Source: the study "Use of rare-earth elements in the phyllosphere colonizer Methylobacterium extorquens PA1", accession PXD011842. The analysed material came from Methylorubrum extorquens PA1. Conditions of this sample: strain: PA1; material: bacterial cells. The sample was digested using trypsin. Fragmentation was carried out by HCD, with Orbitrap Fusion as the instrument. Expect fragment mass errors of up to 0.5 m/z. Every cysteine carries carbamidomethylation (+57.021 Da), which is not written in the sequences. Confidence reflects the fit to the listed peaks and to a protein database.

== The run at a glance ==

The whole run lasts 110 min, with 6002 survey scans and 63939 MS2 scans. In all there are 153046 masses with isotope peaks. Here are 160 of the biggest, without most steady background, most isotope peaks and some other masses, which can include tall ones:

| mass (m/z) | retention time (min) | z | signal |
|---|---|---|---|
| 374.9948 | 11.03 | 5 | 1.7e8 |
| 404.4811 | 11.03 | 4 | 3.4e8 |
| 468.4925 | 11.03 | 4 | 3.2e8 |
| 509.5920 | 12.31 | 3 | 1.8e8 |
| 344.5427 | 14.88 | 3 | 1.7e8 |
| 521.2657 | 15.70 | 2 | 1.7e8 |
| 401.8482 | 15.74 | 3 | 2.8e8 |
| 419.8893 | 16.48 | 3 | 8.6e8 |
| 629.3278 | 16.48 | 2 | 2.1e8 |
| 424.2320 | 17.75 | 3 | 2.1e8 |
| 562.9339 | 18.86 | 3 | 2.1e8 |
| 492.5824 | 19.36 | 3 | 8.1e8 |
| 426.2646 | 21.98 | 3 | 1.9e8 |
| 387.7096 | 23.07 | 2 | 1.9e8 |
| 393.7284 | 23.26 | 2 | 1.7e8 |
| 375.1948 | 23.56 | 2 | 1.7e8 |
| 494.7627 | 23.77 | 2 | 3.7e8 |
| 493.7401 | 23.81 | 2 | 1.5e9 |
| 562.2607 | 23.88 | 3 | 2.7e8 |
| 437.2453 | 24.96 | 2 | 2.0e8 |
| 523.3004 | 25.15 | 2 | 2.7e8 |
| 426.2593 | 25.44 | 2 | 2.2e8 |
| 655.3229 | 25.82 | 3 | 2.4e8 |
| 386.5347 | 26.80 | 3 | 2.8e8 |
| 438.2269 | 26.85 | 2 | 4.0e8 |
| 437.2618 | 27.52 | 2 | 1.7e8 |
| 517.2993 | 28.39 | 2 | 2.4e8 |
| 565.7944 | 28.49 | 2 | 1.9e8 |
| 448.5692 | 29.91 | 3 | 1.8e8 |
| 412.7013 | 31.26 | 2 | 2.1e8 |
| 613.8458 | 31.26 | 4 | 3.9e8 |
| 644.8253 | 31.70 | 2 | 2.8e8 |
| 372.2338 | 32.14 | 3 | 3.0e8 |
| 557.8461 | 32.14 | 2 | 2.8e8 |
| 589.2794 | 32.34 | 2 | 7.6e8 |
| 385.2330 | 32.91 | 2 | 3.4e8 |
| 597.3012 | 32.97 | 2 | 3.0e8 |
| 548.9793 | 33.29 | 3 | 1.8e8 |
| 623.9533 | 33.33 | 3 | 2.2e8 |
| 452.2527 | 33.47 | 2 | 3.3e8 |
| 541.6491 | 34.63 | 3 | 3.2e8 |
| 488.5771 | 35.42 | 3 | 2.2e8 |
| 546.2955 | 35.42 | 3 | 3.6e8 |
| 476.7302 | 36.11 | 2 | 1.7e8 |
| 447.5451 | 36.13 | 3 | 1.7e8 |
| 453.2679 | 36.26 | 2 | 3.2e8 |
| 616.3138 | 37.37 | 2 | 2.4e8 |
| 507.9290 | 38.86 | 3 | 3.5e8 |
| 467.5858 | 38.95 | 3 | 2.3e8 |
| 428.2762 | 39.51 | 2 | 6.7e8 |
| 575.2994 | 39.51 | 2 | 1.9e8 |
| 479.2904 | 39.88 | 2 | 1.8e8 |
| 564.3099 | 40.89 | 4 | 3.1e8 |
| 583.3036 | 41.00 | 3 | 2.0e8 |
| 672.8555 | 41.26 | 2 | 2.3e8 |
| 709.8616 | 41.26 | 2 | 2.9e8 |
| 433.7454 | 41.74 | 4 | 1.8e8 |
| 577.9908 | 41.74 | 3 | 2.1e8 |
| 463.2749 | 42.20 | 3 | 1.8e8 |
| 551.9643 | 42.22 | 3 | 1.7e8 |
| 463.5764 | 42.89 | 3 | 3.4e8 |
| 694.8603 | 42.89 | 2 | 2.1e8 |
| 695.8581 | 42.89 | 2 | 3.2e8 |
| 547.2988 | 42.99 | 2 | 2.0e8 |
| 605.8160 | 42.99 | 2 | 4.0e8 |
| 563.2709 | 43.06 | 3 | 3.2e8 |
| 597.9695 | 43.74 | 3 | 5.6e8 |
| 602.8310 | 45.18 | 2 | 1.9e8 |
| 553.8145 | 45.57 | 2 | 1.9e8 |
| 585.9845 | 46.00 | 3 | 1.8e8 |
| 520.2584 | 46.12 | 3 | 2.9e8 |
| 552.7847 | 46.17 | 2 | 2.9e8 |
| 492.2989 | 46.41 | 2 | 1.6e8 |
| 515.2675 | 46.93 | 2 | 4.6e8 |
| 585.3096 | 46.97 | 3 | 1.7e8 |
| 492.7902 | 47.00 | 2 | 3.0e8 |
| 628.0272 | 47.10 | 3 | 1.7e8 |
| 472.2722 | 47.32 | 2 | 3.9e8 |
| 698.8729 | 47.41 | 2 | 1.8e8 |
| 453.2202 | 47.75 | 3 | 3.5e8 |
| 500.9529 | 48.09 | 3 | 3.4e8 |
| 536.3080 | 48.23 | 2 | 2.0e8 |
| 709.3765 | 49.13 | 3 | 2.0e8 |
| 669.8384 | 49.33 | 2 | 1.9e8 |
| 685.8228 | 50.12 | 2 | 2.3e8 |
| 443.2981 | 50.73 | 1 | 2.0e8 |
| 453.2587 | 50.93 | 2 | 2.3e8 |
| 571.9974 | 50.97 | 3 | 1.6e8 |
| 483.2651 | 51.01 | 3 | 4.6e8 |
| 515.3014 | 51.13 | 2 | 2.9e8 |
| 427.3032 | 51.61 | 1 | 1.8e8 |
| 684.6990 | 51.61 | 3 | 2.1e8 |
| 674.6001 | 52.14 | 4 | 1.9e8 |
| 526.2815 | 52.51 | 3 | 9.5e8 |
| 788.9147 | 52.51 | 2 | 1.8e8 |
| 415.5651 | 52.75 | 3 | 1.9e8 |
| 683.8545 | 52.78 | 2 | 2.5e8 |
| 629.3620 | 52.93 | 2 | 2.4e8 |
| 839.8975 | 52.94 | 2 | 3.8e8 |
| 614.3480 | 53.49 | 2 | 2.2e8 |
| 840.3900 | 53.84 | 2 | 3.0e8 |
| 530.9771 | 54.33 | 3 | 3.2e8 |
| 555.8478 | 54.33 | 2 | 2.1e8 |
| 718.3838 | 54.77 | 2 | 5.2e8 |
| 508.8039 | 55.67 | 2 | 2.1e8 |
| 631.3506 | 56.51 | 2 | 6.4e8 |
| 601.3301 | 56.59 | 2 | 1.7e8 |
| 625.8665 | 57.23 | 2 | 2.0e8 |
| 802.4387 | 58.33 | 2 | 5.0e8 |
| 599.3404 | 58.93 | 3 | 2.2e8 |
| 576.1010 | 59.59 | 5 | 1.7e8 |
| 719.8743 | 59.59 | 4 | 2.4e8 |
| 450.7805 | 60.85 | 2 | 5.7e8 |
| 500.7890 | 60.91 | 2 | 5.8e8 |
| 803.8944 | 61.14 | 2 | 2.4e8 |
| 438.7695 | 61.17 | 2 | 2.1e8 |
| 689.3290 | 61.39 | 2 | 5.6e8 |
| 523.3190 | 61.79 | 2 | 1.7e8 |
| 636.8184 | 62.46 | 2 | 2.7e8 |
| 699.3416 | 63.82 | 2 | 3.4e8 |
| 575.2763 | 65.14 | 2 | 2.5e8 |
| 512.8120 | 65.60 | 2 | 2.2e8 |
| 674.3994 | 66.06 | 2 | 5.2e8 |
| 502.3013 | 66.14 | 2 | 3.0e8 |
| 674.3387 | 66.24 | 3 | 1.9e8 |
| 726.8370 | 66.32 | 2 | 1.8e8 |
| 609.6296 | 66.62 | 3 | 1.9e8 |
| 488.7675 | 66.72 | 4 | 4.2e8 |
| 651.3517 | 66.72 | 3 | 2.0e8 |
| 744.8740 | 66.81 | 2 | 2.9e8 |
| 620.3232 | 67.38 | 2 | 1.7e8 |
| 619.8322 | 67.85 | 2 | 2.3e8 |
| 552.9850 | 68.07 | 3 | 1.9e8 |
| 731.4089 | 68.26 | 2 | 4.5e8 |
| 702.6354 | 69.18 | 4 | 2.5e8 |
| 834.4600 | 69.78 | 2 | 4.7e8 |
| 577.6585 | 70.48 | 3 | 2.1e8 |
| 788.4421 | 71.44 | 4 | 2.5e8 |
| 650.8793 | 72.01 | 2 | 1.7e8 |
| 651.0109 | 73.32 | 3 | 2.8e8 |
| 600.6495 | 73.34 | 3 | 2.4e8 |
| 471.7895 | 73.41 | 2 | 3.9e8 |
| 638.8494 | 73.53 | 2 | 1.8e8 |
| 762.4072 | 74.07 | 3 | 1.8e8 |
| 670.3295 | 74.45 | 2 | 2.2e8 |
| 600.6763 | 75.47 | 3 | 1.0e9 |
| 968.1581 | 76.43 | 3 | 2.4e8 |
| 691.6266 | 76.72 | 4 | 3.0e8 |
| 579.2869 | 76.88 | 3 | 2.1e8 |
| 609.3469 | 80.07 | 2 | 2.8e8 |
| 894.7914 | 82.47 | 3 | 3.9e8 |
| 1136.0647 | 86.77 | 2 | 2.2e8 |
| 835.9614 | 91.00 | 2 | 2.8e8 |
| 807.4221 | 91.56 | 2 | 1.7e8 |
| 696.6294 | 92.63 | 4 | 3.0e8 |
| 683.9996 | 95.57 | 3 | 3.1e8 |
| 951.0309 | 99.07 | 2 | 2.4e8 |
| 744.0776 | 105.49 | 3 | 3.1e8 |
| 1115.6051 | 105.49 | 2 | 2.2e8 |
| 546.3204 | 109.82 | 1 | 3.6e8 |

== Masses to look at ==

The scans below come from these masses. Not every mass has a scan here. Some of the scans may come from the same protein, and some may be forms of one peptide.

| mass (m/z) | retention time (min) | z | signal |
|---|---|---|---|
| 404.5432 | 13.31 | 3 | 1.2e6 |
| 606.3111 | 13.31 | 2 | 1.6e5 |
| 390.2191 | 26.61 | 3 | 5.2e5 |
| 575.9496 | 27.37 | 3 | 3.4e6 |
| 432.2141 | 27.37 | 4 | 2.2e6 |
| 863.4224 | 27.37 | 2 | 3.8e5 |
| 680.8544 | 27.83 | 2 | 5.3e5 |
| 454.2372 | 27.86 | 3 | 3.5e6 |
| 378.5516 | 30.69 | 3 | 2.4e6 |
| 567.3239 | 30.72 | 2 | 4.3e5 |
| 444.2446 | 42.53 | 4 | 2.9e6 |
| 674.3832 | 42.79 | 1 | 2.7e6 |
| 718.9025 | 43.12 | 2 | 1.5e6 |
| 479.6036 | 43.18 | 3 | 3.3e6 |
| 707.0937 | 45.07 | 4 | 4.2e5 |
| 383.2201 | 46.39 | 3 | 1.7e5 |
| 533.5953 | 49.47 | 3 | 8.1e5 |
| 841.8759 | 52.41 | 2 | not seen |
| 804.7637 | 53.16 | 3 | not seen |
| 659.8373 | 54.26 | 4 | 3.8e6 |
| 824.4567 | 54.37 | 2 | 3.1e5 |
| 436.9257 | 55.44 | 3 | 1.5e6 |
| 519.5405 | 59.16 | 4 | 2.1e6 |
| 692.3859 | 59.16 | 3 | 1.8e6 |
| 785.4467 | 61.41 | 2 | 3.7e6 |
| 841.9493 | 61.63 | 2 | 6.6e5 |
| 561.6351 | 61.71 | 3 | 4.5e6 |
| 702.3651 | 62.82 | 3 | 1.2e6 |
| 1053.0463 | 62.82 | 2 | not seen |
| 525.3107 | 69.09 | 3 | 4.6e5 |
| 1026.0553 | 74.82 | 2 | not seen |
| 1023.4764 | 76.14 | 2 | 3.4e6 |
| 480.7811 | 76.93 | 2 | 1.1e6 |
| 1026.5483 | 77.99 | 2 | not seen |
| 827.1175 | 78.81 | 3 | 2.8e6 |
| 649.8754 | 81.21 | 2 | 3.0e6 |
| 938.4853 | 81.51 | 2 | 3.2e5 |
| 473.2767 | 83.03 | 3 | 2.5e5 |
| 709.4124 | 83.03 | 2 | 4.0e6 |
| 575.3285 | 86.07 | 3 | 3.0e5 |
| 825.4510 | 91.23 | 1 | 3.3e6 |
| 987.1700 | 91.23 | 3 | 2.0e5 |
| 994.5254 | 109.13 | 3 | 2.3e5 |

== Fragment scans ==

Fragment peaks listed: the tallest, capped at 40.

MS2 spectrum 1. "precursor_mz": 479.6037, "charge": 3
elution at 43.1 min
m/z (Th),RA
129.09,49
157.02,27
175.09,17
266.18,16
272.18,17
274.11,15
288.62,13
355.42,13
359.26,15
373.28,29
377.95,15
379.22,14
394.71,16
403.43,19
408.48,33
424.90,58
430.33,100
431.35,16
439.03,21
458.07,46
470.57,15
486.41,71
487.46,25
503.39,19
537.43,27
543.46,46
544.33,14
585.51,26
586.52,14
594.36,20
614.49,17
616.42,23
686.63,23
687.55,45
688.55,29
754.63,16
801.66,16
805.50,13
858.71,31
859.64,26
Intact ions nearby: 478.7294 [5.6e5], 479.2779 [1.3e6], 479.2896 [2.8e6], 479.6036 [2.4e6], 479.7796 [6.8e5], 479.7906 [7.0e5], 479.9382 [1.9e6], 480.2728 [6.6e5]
Putative IDs:
1) HQLTNAGTAIAALR [very strong]
Protein: tetrahydrofolate synthase (Mchl_4908, B7KSK5, Methylorubrum extorquens)
Peak assignments:
175.09  y1 +R
359.26  y3 +AL
430.33  y4 +A
543.46  y5 +I
614.49  y6 +A
266.18  b2 +HQ
379.22  b3 +L
594.36  b5 +TN
377.95  y8-18^2
403.43  b8-18^2
431.35  y4 iso1
544.33  y5 iso1

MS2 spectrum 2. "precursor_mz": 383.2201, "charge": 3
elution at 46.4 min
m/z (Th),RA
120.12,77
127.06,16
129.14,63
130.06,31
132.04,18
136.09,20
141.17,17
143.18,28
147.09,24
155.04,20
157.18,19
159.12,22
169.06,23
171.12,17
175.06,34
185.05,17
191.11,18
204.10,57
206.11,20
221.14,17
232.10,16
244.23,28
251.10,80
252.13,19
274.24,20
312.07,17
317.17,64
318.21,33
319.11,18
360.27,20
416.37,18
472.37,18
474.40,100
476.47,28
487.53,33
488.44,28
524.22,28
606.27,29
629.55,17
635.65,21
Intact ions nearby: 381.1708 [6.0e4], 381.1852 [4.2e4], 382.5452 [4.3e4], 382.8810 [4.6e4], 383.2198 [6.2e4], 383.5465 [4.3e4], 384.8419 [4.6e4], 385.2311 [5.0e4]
Putative IDs: not identified

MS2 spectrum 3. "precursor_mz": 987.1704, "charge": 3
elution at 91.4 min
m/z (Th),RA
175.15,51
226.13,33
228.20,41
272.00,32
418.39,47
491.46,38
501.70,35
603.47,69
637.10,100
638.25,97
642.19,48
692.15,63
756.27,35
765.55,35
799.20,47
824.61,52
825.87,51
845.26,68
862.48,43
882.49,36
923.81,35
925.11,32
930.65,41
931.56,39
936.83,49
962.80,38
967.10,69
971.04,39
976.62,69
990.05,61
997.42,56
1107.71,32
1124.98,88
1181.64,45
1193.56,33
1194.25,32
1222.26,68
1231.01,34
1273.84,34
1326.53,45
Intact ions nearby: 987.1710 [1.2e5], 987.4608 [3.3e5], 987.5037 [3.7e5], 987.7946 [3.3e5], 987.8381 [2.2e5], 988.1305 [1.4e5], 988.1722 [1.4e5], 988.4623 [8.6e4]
Putative IDs:
1) IGPFCHIGPDVVLGDGCELVSHVVVAGR [strong]
Protein: Acyl-[acyl-carrier-protein]--UDP-N-acetylglucosamine O-acyltransferase (lpxA, A0A2N9AIM4, Methylorubrum extorquens)
Peak assignments:
175.15  y1 +R
824.61  y8
923.81  y9 +V
692.15  y13^2
1124.98  y22^2
930.65  y26^3
882.49  b8
962.80  b18^2
1193.56  y23^2 or b11

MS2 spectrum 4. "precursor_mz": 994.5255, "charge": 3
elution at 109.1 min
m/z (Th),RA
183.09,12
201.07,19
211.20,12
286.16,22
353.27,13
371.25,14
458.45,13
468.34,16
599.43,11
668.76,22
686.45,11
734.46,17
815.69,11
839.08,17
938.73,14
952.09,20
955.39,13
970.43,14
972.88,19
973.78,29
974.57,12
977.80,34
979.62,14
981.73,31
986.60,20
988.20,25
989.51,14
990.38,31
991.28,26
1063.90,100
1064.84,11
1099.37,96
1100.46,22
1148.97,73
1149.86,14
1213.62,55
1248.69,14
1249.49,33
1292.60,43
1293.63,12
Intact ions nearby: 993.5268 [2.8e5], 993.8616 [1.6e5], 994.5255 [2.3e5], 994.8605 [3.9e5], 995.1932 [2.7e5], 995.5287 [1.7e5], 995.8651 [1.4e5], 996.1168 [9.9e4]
Putative IDs:
1) EVGLSAEVAPSVEAALAALSDTVFERPPR [strong]
Protein: tetrahydrofolate synthase (Mchl_4908, B7KSK5, Methylorubrum extorquens)
Peak assignments:
1063.90  y20^2
1099.37  y21^2 +A
1148.97  y22^2 +V
1213.62  y23^2 +E
1248.69  y24^2 +A
1292.60  y25^2 +S
286.16  b3 +EVG
686.45  b7
211.20  b2-18
468.34  b5-18
201.07  a2
371.25  a4

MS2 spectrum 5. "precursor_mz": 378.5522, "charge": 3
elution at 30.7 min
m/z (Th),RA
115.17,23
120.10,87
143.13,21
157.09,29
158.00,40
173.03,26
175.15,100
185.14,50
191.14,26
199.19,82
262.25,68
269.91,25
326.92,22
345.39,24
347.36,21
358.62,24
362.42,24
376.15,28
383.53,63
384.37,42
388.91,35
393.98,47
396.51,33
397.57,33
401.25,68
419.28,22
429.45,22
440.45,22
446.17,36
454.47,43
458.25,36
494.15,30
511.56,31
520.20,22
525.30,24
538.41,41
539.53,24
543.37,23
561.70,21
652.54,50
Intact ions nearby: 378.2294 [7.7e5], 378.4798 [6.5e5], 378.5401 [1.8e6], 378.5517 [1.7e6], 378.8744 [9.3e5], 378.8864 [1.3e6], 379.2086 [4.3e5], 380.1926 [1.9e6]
Putative IDs:
1) LLAALNHPER [very strong]
Protein: tetrahydrofolate synthase (Mchl_4908, B7KSK5, Methylorubrum extorquens)
Peak assignments:
175.15  y1 +R
401.25  y3 +PE
538.41  y4 +H
269.91  y4^2
652.54  y5 +N
326.92  y5^2
383.53  y6^2 +L
454.47  y8^2 +AA
157.09  y1-18
199.19  a2

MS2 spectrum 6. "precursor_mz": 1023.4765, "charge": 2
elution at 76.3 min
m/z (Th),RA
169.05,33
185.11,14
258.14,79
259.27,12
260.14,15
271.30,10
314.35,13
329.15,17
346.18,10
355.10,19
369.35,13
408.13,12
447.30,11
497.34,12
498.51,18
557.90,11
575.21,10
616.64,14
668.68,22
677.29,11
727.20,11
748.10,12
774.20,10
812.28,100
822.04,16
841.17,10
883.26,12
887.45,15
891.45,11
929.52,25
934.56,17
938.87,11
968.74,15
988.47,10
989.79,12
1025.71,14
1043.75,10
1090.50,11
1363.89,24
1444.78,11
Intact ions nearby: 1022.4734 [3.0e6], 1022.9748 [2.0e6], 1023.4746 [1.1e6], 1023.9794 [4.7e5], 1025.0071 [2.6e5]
Putative IDs: not identified

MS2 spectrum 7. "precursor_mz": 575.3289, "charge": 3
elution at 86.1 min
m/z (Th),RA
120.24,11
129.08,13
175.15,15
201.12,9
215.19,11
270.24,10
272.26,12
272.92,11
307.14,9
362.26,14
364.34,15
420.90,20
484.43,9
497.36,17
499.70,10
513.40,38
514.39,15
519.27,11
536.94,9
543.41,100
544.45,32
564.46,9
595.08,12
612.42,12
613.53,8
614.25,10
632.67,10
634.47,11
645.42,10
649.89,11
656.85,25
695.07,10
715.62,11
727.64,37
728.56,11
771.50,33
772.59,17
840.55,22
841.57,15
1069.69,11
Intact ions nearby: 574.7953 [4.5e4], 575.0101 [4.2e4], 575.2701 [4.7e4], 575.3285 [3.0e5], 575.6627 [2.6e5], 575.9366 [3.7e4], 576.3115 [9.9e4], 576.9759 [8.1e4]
Putative IDs:
1) RADAVVDLLDIPGTLR [very strong]
Protein: Acyl-[acyl-carrier-protein]--UDP-N-acetylglucosamine O-acyltransferase (lpxA, A0A2N9AIM4, Methylorubrum extorquens)
Peak assignments:
175.15  y1 +R
543.41  y5
272.26  y5^2
771.50  y7 +DI
499.70  y9^2 +LL
513.40  b5
612.42  b6 +V
727.64  b7 +D
364.34  b7^2
840.55  b8 +L
420.90  b8^2
270.24  y2-18
514.39  b5 iso1
544.45  y5 iso1
728.56  b7 iso1
772.59  y7 iso1
841.57  b8 iso1

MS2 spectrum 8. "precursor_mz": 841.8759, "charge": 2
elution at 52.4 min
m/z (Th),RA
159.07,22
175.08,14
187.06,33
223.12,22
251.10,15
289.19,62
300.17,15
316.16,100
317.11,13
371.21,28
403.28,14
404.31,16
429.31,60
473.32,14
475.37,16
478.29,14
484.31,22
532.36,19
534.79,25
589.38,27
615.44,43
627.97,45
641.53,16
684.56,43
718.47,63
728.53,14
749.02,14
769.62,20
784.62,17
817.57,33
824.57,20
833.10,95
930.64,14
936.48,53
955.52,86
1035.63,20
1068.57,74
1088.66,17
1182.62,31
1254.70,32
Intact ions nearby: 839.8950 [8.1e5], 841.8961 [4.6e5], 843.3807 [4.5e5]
Putative IDs:
1) DAELWLDGGHNADGGR [strong]
Protein: tetrahydrofolate synthase (Mchl_4908, B7KSK5, Methylorubrum extorquens)
Peak assignments:
175.08  y1 +R
289.19  y3 +GG
404.31  y4 +D
475.37  y5 +A
589.38  y6 +N
955.52  y10
478.29  y10^2
1068.57  y11 +L
534.79  y11^2
1254.70  y12 +W
627.97  y12^2
684.56  y13^2 +L
749.02  y14^2 +E
784.62  y15^2 +A
187.06  b2 +DA
316.16  b3 +E
429.31  b4 +L
615.44  b5 +W
728.53  b6 +L
833.10  precursor-18^2

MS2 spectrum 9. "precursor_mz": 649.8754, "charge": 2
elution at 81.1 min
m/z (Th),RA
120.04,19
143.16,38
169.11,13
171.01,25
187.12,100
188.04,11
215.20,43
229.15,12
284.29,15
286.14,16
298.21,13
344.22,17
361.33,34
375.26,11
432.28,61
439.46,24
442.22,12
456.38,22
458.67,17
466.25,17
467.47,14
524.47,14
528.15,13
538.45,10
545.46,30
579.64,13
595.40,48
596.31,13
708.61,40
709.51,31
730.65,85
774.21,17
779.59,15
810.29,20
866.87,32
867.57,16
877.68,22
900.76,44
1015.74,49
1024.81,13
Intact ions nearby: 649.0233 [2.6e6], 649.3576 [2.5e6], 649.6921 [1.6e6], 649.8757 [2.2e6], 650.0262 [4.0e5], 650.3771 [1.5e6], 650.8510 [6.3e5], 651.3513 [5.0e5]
Putative IDs:
1) GLIDGLGQIASVR [very strong]
Protein: MxaH protein (BK022_26350, A0A1S1NUW6, Methylorubrum extorquens)
Peak assignments:
361.33  y3 +SVR
432.28  y4 +A
545.46  y5 +I
730.65  y7 +GQ
900.76  y9 +GL
1015.74  y10 +D
171.01  b2 +GL
284.29  b3 +I
456.38  b5 +DG
867.57  b9
344.22  y3-17
143.16  a2

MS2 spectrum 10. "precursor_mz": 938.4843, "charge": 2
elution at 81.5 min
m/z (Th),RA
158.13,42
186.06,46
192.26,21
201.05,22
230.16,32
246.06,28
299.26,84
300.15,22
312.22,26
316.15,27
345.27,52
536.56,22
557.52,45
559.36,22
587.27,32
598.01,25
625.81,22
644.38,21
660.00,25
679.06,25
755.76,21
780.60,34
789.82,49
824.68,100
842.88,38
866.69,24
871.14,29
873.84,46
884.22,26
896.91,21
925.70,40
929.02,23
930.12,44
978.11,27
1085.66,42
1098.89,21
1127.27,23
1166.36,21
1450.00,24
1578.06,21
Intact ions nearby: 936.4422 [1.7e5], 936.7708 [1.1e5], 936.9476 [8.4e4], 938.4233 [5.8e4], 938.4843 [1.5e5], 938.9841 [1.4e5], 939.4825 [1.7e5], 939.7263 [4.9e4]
Putative IDs:
1) NALQCGFCTPGILVVAR [very strong]
Protein: (2Fe-2S)-binding protein (KEC54_07250, A0AAX3WJ32, Methylorubrum extorquens)
Peak assignments:
246.06  y2 +AR
345.27  y3 +V
557.52  y5 +LV
824.68  y8 +PGI
925.70  y9 +T
1085.66  y10 +C
1450.00  y13 +CGF
1578.06  y14 +Q
789.82  y14^2
186.06  b2 +NA
299.26  b3 +L
587.27  b5 +QC
644.38  b6 +G
780.60  y14-18^2
158.13  a2
559.36  a5

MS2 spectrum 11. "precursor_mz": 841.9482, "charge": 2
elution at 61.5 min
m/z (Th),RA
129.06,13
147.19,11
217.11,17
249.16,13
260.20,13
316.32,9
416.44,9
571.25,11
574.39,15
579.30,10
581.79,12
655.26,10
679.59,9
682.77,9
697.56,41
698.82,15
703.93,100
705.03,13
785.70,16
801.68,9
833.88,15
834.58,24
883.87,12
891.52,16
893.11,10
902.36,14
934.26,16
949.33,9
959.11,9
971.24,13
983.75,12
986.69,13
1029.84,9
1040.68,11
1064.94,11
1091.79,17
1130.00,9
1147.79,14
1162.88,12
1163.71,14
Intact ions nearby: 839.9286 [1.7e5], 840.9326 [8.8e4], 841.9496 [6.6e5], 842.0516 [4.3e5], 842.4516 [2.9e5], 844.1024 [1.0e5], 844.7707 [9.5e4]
Putative IDs:
1) IYPFASIGHPPQDLK [very strong]
Protein: Acyl-[acyl-carrier-protein]--UDP-N-acetylglucosamine O-acyltransferase (lpxA, A0A2N9AIM4, Methylorubrum extorquens)
Peak assignments:
147.19  y1 +K
260.20  y2 +L
697.56  y6
834.58  y7 +H
891.52  y8 +G
1091.79  y10 +SI
703.93  y13^2 +PFA
785.70  y14^2 +Y
986.69  b9
574.39  b5-18
249.16  a2
679.59  b6 or y6-18
1162.88  y11 or b11-18
833.88  precursor-17^2

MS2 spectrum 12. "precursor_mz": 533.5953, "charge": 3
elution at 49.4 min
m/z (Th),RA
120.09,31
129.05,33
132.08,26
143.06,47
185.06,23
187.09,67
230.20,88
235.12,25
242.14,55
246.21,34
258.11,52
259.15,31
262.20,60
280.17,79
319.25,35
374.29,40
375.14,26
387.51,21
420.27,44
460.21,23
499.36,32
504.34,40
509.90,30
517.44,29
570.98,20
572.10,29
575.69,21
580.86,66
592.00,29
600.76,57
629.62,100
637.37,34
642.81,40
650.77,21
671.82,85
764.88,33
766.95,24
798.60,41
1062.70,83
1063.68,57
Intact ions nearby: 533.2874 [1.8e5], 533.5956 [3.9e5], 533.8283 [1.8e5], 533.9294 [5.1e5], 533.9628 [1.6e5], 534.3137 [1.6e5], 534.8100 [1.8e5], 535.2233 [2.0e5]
Putative IDs:
1) AWAAHPTVQDFEAR [very strong]
Protein: Amidase (TK0001_5289, A0A2N9AX08, Methylorubrum extorquens)
Peak assignments:
246.21  y2 +AR
637.37  y5 +DFE
319.25  y5^2
1062.70  y9
600.76  y10^2 +H
671.82  y12^2 +AA
258.11  b2 +AW
230.20  a2
120.09  immonium F
1063.68  y9 iso1

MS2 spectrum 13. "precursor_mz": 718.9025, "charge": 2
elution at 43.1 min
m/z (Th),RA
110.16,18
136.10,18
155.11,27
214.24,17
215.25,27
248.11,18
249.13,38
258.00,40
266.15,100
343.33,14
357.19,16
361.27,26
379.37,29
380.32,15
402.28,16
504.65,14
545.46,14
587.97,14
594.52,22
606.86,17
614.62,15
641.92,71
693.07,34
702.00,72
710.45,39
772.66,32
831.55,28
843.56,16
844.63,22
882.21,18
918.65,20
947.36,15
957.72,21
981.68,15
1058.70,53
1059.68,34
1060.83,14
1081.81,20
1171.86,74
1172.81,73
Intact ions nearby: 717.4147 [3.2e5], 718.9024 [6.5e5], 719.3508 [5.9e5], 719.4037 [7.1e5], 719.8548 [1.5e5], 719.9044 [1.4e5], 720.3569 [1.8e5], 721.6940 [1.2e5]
Same neutral mass as scan 1, in a different charge state and at about the same time. Recurring here: scan 1's b2, b3, b5 and y6.
Putative IDs:
1) HQLTNAGTAIAALR [very strong]
Protein: tetrahydrofolate synthase (Mchl_4908, B7KSK5, Methylorubrum extorquens)
Peak assignments:
614.62  y6
772.66  y8 +GT
843.56  y9 +A
957.72  y10 +N
1058.70  y11 +T
1171.86  y12 +L
266.15  b2 +HQ
379.37  b3 +L
594.52  b5 +TN
504.65  b10^2
361.27  b3-18
1059.68  y11 iso1

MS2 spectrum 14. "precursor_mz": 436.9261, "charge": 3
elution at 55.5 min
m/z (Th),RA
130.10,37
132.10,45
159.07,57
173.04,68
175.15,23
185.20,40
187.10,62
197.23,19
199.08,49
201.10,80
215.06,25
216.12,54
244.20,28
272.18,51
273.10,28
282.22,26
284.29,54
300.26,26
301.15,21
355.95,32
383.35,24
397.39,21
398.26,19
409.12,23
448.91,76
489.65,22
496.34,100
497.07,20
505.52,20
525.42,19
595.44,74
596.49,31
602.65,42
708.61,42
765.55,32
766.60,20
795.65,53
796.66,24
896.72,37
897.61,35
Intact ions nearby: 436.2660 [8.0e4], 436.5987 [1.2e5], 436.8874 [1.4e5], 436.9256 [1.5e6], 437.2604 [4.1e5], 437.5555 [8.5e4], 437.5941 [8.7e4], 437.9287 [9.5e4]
Putative IDs:
1) LSVLTSLVSHPR [very strong]
Protein: Transcriptional regulator (KEC54_22825, A0A1P8QPI1, Methylorubrum extorquens)
Peak assignments:
175.15  y1 +R
272.18  y2 +P
409.12  y3 +H
496.34  y4 +S
595.44  y5 +V
708.61  y6 +L
795.65  y7 +S
896.72  y8 +T
448.91  y8^2
505.52  y9^2 +L
201.10  b2 +LS
300.26  b3 +V
282.22  b3-18
173.04  a2
596.49  y5 iso1
796.66  y7 iso1

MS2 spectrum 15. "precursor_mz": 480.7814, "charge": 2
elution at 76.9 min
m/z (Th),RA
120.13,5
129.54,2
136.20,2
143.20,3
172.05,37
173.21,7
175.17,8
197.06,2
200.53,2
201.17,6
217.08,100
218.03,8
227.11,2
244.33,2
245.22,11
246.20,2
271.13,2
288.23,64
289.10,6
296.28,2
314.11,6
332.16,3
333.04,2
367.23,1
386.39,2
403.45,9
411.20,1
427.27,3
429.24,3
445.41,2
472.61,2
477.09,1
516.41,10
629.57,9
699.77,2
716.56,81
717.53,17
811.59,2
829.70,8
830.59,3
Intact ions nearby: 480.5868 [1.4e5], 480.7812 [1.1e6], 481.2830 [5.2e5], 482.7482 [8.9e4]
Putative IDs:
1) MISLLDIR [very strong]
Protein: Amidase (TK0001_5289, A0A2N9AX08, Methylorubrum extorquens)
Peak assignments:
175.17  y1 +R
288.23  y2 +I
403.45  y3 +D
516.41  y4 +L
629.57  y5 +L
716.56  y6 +S
829.70  y7 +I
245.22  b2 +MI
332.16  b3 +S
445.41  b4 +L
271.13  y2-17
386.39  y3-17
811.59  y7-18
314.11  b3-18
427.27  b4-18
217.08  a2
717.53  y6 iso1
830.59  y7 iso1

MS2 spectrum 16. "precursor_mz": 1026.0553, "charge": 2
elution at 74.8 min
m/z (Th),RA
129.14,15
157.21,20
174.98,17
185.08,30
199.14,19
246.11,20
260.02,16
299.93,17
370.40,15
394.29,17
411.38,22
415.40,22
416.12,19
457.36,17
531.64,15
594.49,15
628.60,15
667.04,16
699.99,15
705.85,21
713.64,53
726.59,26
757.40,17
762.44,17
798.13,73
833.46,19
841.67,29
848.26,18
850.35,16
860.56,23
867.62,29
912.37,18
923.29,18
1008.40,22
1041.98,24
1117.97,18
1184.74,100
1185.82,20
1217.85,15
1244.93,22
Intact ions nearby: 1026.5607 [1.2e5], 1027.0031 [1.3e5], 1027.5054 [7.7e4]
Putative IDs:
1) IAGQSPANGAPVQFPLSAVAR [very strong]
Protein: Efflux RND transporter permease subunit (KEC54_07030, A0AAX3WIT2, Methylorubrum extorquens)
Peak assignments:
174.98  y1 +R
246.11  y2 +A
416.12  y4 +AV
713.64  y7 +PLS
860.56  y8 +F
1184.74  y11 +PVQ
628.60  y12^2 +A
798.13  y16^2
841.67  y17^2 +S
185.08  b2 +IA
370.40  b4 +GQ
457.36  b5 +S
867.62  b10
850.35  b10-17
157.21  a2 or y1-18
1185.82  y11 iso1

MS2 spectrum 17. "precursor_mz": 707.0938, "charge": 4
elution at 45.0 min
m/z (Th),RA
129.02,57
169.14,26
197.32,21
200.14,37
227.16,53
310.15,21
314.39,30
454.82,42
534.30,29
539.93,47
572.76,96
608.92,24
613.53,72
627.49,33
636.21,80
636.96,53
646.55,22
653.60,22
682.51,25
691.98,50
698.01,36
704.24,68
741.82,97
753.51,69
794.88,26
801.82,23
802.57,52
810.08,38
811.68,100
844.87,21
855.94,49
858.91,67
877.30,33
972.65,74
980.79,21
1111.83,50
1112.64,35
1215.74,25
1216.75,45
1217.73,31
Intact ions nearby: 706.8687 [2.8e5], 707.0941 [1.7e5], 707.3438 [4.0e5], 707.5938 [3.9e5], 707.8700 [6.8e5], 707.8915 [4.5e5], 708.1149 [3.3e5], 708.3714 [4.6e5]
Putative IDs:
1) ERPDIAAPEMPPDPPRESEKQPGGQP [weak]
Protein: MxaH protein (BK022_26350, A0A1S1NUW6, Methylorubrum extorquens), if the peptide is right
Peak assignments:
704.24  y13^2
810.08  y15^2 +PD
858.91  y16^2 +P
572.76  y16^3
691.98  y19^3 +PEM
682.51  b6
753.51  b7 +A
534.30  y15-18^3

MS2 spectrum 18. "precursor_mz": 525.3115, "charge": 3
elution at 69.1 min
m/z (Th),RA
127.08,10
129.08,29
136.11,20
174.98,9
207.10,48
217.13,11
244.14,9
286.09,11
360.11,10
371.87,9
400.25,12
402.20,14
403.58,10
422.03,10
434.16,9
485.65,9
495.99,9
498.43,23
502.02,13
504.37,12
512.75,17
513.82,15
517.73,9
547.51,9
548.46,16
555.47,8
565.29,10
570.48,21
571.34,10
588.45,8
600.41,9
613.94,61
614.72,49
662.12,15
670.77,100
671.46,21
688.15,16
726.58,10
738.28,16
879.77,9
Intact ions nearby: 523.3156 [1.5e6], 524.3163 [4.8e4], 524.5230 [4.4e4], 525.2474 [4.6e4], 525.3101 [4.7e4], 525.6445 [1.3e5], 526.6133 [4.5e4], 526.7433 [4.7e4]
Putative IDs:
1) AYLSGLNIIGLQRR [strong]
Protein: Acyl-[acyl-carrier-protein]--UDP-N-acetylglucosamine O-acyltransferase (lpxA, A0A2N9AIM4, Methylorubrum extorquens)
Peak assignments:
174.98  y1 +R
371.87  y6^2
286.09  y7^3 +I
485.65  y8^2 +N
570.48  y10^2 +GL
613.94  y11^2 +S
670.77  y12^2 +L
360.11  b7^2
217.13  b2-18
207.10  a2
502.02  b10^2 or y13^3
136.11  immonium Y

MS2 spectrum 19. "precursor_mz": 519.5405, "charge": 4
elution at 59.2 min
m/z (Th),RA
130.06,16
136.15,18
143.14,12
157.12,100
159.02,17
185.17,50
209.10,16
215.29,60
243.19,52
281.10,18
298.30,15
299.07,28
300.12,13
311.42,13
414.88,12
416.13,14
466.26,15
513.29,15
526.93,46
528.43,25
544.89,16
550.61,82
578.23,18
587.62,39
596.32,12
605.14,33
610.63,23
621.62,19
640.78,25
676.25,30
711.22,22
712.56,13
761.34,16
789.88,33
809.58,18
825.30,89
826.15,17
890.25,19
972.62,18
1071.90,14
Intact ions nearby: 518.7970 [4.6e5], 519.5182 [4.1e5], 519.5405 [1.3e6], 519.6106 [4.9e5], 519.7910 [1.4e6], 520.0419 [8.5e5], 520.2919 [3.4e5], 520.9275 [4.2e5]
Putative IDs:
1) AILEAGGLAAHVYTSPHLVR [very strong]
Protein: tetrahydrofolate synthase (Mchl_4908, B7KSK5, Methylorubrum extorquens)
Peak assignments:
621.62  y5
311.42  y5^2
809.58  y7 +TS
972.62  y8 +Y
1071.90  y9 +V
605.14  y10^2 +H
640.78  y11^2 +A
676.25  y12^2 +A
761.34  y14^2 +GL
789.88  y15^2 +G
526.93  y15^3
825.30  y16^2 +A
550.61  y16^3
185.17  b2 +AI
298.30  b3 +L
157.12  a2 or y1-18
136.15  immonium Y

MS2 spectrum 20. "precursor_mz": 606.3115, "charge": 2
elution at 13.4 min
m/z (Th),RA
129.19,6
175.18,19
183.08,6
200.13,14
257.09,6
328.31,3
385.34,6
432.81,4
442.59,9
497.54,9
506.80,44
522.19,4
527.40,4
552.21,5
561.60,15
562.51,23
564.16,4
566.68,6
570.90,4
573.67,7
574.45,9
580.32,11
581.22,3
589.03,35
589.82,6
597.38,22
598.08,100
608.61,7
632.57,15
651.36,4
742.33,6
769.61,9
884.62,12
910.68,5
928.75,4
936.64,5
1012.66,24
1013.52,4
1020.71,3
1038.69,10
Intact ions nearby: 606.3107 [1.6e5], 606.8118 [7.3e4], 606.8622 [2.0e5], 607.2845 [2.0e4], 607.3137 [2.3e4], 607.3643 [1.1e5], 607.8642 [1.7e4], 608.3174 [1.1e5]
Putative IDs:
1) AQGADHATALTR [very strong]
Protein: MxaH protein (BK022_26350, A0A1S1NUW6, Methylorubrum extorquens)
Peak assignments:
175.18  y1 +R
561.60  y5
632.57  y6 +A
769.61  y7 +H
385.34  y7^2
884.62  y8 +D
1012.66  y10 +GA
506.80  y10^2
570.90  y11^2 +Q
200.13  b2 +AQ
257.09  b3 +G
328.31  b4 +A
580.32  b6 +DH
651.36  b7 +A
936.64  b10 +TAL
183.08  b2-17
1020.71  b11-17
597.38  precursor-18^2
581.22  b6 iso1
1013.52  y10 iso1

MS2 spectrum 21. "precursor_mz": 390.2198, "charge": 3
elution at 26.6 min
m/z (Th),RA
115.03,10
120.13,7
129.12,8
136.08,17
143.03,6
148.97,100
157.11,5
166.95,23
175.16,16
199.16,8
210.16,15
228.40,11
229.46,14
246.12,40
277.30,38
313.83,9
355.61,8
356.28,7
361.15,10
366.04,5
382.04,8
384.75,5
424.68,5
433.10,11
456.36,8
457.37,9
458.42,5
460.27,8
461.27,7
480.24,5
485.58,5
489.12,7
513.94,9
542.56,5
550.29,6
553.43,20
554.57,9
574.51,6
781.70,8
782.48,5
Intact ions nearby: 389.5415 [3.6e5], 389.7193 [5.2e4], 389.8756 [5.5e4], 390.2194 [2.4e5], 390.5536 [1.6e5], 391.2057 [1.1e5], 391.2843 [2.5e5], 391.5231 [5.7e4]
Putative IDs:
1) AALRELGPDAR [very strong]
Protein: Spermidine synthase (KEC54_15595, A0AAX3WAA2, Methylorubrum extorquens)
Peak assignments:
175.16  y1 +R
246.12  y2 +A
361.15  y3 +D
457.37  y8^2
513.94  y9^2 +L
143.03  b2 +AA
356.28  b7^2
157.11  y1-18
115.03  a2

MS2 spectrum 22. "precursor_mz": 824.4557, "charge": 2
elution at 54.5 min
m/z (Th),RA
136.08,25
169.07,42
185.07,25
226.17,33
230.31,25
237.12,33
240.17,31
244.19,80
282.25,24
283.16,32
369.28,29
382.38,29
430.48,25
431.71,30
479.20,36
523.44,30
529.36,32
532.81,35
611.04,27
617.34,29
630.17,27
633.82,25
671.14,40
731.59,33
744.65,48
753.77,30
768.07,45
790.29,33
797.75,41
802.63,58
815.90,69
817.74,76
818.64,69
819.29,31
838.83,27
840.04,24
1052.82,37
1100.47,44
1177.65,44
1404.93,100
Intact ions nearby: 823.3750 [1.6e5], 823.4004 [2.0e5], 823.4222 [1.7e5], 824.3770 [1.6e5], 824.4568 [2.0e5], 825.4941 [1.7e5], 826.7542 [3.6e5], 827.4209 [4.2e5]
Putative IDs: unassigned

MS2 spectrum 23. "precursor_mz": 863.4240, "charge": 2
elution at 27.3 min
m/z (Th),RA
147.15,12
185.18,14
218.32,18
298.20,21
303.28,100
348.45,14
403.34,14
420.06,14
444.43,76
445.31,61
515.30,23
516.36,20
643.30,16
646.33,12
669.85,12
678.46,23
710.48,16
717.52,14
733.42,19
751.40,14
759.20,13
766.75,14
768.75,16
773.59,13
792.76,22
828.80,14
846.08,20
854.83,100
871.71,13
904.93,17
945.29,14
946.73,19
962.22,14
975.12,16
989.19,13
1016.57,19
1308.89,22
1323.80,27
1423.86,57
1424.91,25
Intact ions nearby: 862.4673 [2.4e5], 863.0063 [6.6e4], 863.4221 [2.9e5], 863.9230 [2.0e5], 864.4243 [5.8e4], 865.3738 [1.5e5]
Putative IDs:
1) MRDGIHPSSVVEDGAR [strong]
Protein: Acyl-[acyl-carrier-protein]--UDP-N-acetylglucosamine O-acyltransferase (lpxA, A0A2N9AIM4, Methylorubrum extorquens)
Peak assignments:
303.28  y3 +GAR
646.33  y6 +VED
1016.57  y10
1323.80  y13 +GIH
403.34  b3 +MRD
710.48  b6 +GIH
1308.89  b12
1423.86  b13 +D
854.83  precursor-18^2
1424.91  b13 iso1

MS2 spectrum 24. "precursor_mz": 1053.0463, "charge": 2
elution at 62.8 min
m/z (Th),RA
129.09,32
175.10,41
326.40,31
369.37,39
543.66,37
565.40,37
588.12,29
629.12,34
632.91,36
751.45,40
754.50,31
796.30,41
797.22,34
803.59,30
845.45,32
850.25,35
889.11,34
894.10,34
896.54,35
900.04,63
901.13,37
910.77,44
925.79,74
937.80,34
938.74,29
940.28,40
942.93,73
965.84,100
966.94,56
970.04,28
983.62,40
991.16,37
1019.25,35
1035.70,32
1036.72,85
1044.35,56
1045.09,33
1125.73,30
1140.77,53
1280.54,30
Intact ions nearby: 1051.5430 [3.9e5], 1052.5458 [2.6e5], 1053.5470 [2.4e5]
Putative IDs:
1) VDATNVIDHPACAVVTPIGR [strong]
Protein: tetrahydrofolate synthase (Mchl_4908, B7KSK5, Methylorubrum extorquens)
Peak assignments:
175.10  y1 +R
543.66  y5
1140.77  y11
910.77  y17^2
965.84  b9
369.37  b4-18
1044.35  precursor-18^2
966.94  b9 iso1

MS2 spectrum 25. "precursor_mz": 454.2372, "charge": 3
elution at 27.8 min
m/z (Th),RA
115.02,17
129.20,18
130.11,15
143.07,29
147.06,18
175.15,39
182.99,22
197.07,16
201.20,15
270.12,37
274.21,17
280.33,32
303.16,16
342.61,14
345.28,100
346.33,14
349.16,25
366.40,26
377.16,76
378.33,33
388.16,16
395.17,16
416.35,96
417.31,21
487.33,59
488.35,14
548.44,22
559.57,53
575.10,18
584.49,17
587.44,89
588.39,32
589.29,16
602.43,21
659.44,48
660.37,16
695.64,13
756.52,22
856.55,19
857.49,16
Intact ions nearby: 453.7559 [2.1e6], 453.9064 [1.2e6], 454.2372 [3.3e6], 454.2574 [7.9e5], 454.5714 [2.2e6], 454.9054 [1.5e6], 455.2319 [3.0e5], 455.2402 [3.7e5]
Putative IDs:
1) EAGHPLPGDAAAVR [very strong]
Protein: MxaH protein (BK022_26350, A0A1S1NUW6, Methylorubrum extorquens)
Peak assignments:
175.15  y1 +R
274.21  y2 +V
345.28  y3 +A
416.35  y4 +A
487.33  y5 +A
602.43  y6 +D
659.44  y7 +G
756.52  y8 +P
201.20  b2 +EA
395.17  b4 +GH
303.16  b6^2 +PL
587.44  b6-18
417.31  y4 iso1
488.35  y5 iso1
588.39  b6-18 iso1
660.37  y7 iso1

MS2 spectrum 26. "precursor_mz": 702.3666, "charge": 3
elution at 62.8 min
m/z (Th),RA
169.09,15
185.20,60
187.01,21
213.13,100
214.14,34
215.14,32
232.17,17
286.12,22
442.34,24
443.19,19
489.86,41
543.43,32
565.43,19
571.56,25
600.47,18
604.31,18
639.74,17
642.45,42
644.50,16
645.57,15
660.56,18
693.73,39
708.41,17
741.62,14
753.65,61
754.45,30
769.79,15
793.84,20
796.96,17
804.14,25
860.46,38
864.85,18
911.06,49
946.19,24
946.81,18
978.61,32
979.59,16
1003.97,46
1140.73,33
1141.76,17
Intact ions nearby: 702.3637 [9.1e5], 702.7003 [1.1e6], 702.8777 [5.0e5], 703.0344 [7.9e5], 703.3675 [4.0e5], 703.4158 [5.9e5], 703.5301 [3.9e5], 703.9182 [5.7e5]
Putative IDs:
1) VDATNVIDHPACAVVTPIGR [very strong]
Protein: tetrahydrofolate synthase (Mchl_4908, B7KSK5, Methylorubrum extorquens)
Peak assignments:
232.17  y2 +GR
442.34  y4 +PI
543.43  y5 +T
642.45  y6 +V
741.62  y7 +V
1140.73  y11
639.74  y12^2 +H
753.65  y14^2 +ID
946.19  y18^2
1003.97  y19^2 +D
286.12  b3 +VDA
600.47  b6 +TNV
1141.76  y11 iso1

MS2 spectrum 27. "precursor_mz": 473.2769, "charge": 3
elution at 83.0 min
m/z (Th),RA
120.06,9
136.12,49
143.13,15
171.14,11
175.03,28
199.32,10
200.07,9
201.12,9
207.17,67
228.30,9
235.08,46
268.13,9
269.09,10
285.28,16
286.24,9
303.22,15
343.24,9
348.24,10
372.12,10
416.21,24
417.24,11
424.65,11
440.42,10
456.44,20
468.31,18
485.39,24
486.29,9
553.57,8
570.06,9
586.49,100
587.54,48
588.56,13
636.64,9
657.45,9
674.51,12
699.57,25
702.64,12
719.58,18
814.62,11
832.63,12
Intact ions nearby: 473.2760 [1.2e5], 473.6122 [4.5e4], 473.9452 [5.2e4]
Putative IDs:
1) AYLSGLNIIGLQR [very strong]
Protein: Acyl-[acyl-carrier-protein]--UDP-N-acetylglucosamine O-acyltransferase (lpxA, A0A2N9AIM4, Methylorubrum extorquens)
Peak assignments:
175.03  y1 +R
303.22  y2 +Q
416.21  y3 +L
586.49  y5 +IG
699.57  y6 +I
235.08  b2 +AY
348.24  b3 +L
719.58  b7
832.63  b8 +I
285.28  y2-18
207.17  a2
136.12  immonium Y
587.54  y5 iso1

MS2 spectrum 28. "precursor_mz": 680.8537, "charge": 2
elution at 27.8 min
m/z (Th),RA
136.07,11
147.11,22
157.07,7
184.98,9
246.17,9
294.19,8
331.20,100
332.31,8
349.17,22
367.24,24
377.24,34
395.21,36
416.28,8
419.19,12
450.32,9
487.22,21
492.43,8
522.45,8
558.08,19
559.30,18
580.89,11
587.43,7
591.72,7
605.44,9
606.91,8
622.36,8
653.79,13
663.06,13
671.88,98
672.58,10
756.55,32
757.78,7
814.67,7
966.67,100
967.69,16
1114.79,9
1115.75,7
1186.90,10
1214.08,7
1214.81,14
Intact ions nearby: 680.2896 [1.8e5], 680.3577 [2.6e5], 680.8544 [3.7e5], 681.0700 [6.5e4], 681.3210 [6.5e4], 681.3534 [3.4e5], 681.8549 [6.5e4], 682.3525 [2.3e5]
Same neutral mass as scan 25, at another charge and at about the same time. Recurring here: scan 25's b4, y4, y5 and y8.
Putative IDs:
1) EAGHPLPGDAAAVR [very strong]
Protein: MxaH protein (BK022_26350, A0A1S1NUW6, Methylorubrum extorquens)
Peak assignments:
416.28  y4
487.22  y5 +A
756.55  y8 +PGD
966.67  y10 +PL
580.89  y12^2 +GH
395.21  b4
492.43  b5 +P
605.44  b6 +L
1186.90  b13
157.07  y1-18
1214.81  y13-17
377.24  b4-18
587.43  b6-18
367.24  a4
671.88  precursor-18^2
967.69  y10 iso1

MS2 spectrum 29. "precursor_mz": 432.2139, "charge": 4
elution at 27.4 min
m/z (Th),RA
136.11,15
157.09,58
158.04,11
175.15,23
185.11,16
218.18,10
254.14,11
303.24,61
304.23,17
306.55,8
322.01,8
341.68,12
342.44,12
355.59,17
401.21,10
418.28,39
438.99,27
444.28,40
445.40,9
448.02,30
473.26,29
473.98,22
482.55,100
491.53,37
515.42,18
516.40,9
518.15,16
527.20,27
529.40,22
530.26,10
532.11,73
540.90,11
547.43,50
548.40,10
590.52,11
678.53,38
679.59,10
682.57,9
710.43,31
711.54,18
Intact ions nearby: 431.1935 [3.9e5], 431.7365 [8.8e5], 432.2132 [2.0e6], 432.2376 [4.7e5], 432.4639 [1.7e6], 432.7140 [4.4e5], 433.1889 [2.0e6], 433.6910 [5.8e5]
Putative IDs:
1) MRDGIHPSSVVEDGAR [very strong]
Protein: Acyl-[acyl-carrier-protein]--UDP-N-acetylglucosamine O-acyltransferase (lpxA, A0A2N9AIM4, Methylorubrum extorquens)
Peak assignments:
175.15  y1 +R
303.24  y3 +GA
418.28  y4 +D
547.43  y5 +E
710.43  b6
448.02  b8^2 +PS
491.53  b9^2 +S
540.90  b10^2 +V
590.52  b11^2 +V
157.09  y1-18
401.21  y4-17
438.99  b8-18^2
322.01  b9-18^3
548.40  y5 iso1
711.54  b6 iso1

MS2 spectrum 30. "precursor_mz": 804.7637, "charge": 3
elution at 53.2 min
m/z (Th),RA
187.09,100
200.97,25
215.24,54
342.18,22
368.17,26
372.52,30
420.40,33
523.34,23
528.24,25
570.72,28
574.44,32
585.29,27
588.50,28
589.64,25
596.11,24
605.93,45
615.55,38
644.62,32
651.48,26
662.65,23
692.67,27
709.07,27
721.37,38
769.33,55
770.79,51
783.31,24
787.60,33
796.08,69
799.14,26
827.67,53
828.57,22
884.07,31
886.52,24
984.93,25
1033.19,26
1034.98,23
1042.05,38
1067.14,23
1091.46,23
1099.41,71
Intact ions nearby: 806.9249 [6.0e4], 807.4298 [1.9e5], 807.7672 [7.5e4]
Putative IDs:
1) TLNDSNLNVGGNRVAIGGQSAVVR with an M+1 precursor [strong]
Protein: Efflux RND transporter permease subunit (KEC54_07030, A0AAX3WIT2, Methylorubrum extorquens)
Peak assignments:
886.52  y9
692.67  y14^2
721.37  y15^2 +G
827.67  y17^2 +NV
884.07  y18^2 +L
1042.05  y21^2 +DSN
1099.41  y22^2 +N
215.24  b2 +TL
1033.19  y21-18^2
187.09  a2
770.79  y16^2 or y23^3
984.93  y20^2 or b20^2

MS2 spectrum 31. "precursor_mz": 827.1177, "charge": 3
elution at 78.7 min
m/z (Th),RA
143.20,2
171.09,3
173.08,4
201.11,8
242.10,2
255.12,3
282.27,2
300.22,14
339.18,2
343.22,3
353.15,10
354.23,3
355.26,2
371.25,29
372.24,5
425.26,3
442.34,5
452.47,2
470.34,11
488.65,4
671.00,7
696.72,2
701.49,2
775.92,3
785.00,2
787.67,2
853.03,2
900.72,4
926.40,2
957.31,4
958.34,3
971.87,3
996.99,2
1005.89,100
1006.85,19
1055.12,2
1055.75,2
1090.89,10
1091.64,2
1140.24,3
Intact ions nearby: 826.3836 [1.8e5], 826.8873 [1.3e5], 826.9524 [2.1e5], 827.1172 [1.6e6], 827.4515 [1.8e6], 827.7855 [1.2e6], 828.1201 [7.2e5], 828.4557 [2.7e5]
Putative IDs:
1) SLVAVPITGQMAARPAEEVAEIAR [strong]
Protein: tetrahydrofolate synthase (Mchl_4908, B7KSK5, Methylorubrum extorquens)
Peak assignments:
900.72  y17^2
957.31  y18^2 +I
1005.89  y19^2 +P
1055.12  y20^2 +V
1090.89  y21^2 +A
1140.24  y22^2 +V
201.11  b2 +SL
300.22  b3 +V
371.25  b4 +A
470.34  b5 +V
282.27  b3-18
353.15  b4-18
173.08  a2
343.22  a4
442.34  a5
354.23  b4-18 iso1
372.24  b4 iso1

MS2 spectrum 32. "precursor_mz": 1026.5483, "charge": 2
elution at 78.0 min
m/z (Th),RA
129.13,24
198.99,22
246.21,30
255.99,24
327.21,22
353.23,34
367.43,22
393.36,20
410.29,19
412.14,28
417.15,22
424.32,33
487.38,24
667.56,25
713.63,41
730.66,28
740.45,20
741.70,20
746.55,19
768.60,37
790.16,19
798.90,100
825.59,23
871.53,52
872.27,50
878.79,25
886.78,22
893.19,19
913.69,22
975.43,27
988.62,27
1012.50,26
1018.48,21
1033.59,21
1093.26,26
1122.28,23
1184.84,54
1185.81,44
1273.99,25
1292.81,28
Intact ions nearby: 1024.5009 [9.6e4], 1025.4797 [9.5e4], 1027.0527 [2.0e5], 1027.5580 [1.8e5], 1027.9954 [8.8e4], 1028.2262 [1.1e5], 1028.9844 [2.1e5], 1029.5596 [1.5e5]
Against scan 16, the neutral mass is about 0.99 Da heavier. Shared peaks include scan 16's y2, y7 and y11.
Putative IDs:
1) IAGQSPAN(+0.98)GAPVQFPLSAVAR [moderate]
Protein: Efflux RND transporter permease subunit (KEC54_07030, A0AAX3WIT2, Methylorubrum extorquens), if the peptide is right
Peak assignments:
246.21  y2 +AR
713.63  y7
988.62  y9 +QF
1184.84  y11 +PV
798.90  y16^2
740.45  b8
327.21  y3-18
353.23  b4-17
1018.48  precursor-17^2
1185.81  y11 iso1

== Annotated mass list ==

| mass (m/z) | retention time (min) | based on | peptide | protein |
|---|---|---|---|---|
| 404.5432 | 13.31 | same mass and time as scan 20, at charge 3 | AQGADHATALTR | MxaH protein (A0A1S1NUW6) |
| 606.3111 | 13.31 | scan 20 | AQGADHATALTR | MxaH protein (A0A1S1NUW6) |
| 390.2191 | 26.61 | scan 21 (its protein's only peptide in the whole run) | AALRELGPDAR | Spermidine synthase (A0AAX3WAA2) (rests on one peptide) |
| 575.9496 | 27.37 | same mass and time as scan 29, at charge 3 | MRDGIHPSSVVEDGAR | lpxA |
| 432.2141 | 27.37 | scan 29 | MRDGIHPSSVVEDGAR | lpxA |
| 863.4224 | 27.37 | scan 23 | MRDGIHPSSVVEDGAR | lpxA |
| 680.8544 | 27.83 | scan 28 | EAGHPLPGDAAAVR | MxaH protein (A0A1S1NUW6) |
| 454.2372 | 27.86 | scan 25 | EAGHPLPGDAAAVR | MxaH protein (A0A1S1NUW6) |
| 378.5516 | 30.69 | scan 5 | LLAALNHPER | tetrahydrofolate synthase (B7KSK5) |
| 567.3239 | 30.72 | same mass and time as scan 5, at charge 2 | LLAALNHPER | tetrahydrofolate synthase (B7KSK5) |
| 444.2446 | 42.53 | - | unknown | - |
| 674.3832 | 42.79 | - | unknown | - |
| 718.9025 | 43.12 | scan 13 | HQLTNAGTAIAALR | tetrahydrofolate synthase (B7KSK5) |
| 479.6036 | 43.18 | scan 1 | HQLTNAGTAIAALR | tetrahydrofolate synthase (B7KSK5) |
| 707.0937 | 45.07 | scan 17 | ERPDIAAPEMPPDPPRESEKQPGGQP (uncertain) | MxaH protein (A0A1S1NUW6), if the peptide is right |
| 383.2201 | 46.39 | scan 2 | unknown | - |
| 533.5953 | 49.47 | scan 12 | AWAAHPTVQDFEAR | Amidase (A0A2N9AX08) |
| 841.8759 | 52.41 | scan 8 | DAELWLDGGHNADGGR | tetrahydrofolate synthase (B7KSK5) |
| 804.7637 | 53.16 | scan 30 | TLNDSNLNVGGNRVAIGGQSAVVR with an M+1 precursor | Efflux RND transporter permease subunit (A0AAX3WIT2) |
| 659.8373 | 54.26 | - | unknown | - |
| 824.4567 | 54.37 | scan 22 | unknown | - |
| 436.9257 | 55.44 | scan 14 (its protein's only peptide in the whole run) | LSVLTSLVSHPR | Transcriptional regulator (A0A1P8QPI1) (rests on one peptide) |
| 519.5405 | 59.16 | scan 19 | AILEAGGLAAHVYTSPHLVR | tetrahydrofolate synthase (B7KSK5) |
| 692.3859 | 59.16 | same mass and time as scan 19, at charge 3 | AILEAGGLAAHVYTSPHLVR | tetrahydrofolate synthase (B7KSK5) |
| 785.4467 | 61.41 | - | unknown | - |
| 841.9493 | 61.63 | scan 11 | IYPFASIGHPPQDLK | lpxA |
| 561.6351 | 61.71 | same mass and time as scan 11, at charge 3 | IYPFASIGHPPQDLK | lpxA |
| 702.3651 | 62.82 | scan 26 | VDATNVIDHPACAVVTPIGR | tetrahydrofolate synthase (B7KSK5) |
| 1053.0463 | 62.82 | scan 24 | VDATNVIDHPACAVVTPIGR | tetrahydrofolate synthase (B7KSK5) |
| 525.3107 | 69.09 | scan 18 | AYLSGLNIIGLQRR | lpxA |
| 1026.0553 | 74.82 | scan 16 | IAGQSPANGAPVQFPLSAVAR | Efflux RND transporter permease subunit (A0AAX3WIT2) |
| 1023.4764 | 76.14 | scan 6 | unknown | - |
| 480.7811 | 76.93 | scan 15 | MISLLDIR | Amidase (A0A2N9AX08) |
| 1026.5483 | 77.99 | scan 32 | IAGQSPAN(+0.98)GAPVQFPLSAVAR (uncertain) | Efflux RND transporter permease subunit (A0AAX3WIT2), if the peptide is right |
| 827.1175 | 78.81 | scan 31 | SLVAVPITGQMAARPAEEVAEIAR | tetrahydrofolate synthase (B7KSK5) |
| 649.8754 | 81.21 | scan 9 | GLIDGLGQIASVR | MxaH protein (A0A1S1NUW6) |
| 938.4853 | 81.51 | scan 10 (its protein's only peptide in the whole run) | NALQCGFCTPGILVVAR | (2Fe-2S)-binding protein (A0AAX3WJ32) (rests on one peptide) |
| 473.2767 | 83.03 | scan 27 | AYLSGLNIIGLQR | lpxA |
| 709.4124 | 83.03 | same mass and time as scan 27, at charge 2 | AYLSGLNIIGLQR | lpxA |
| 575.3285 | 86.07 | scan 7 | RADAVVDLLDIPGTLR | lpxA |
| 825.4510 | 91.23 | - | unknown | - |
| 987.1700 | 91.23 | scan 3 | IGPFCHIGPDVVLGDGCELVSHVVVAGR | lpxA |
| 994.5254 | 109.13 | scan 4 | EVGLSAEVAPSVEAALAALSDTVFERPPR | tetrahydrofolate synthase (B7KSK5) |

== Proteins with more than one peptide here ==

- Scans 1, 4, 5, 8, 13, 19, 24, 26 and 31: 7 peptides of tetrahydrofolate synthase (Mchl_4908, B7KSK5, Methylorubrum extorquens). These scans cover residues 29-38, 61-80, 149-168, 257-270, 310-325 and 367-419 of its 441 residues.
- Scans 3, 7, 11, 18, 23, 27 and 29: 6 peptides of Acyl-[acyl-carrier-protein]--UDP-N-acetylglucosamine O-acyltransferase (lpxA, A0A2N9AIM4, Methylorubrum extorquens). These scans cover residues 1-16, 23-50, 59-73, 189-202 and 321-336 of its 438 residues.
- Scans 9, 20, 25 and 28: 3 peptides of MxaH protein (BK022_26350, A0A1S1NUW6, Methylorubrum extorquens). These scans cover residues 68-81, 123-135 and 154-165 of its 195 residues. Scan 17 may belong here too.
- Scans 12 and 15: 2 peptides of Amidase (TK0001_5289, A0A2N9AX08, Methylorubrum extorquens). These scans cover residues 3-10 and 271-284 of its 413 residues.
- Scans 16 and 30: 2 peptides of Efflux RND transporter permease subunit (KEC54_07030, A0AAX3WIT2, Methylorubrum extorquens). These scans cover residues 205-228 and 785-805 of its 1056 residues. Scan 32 may belong here too.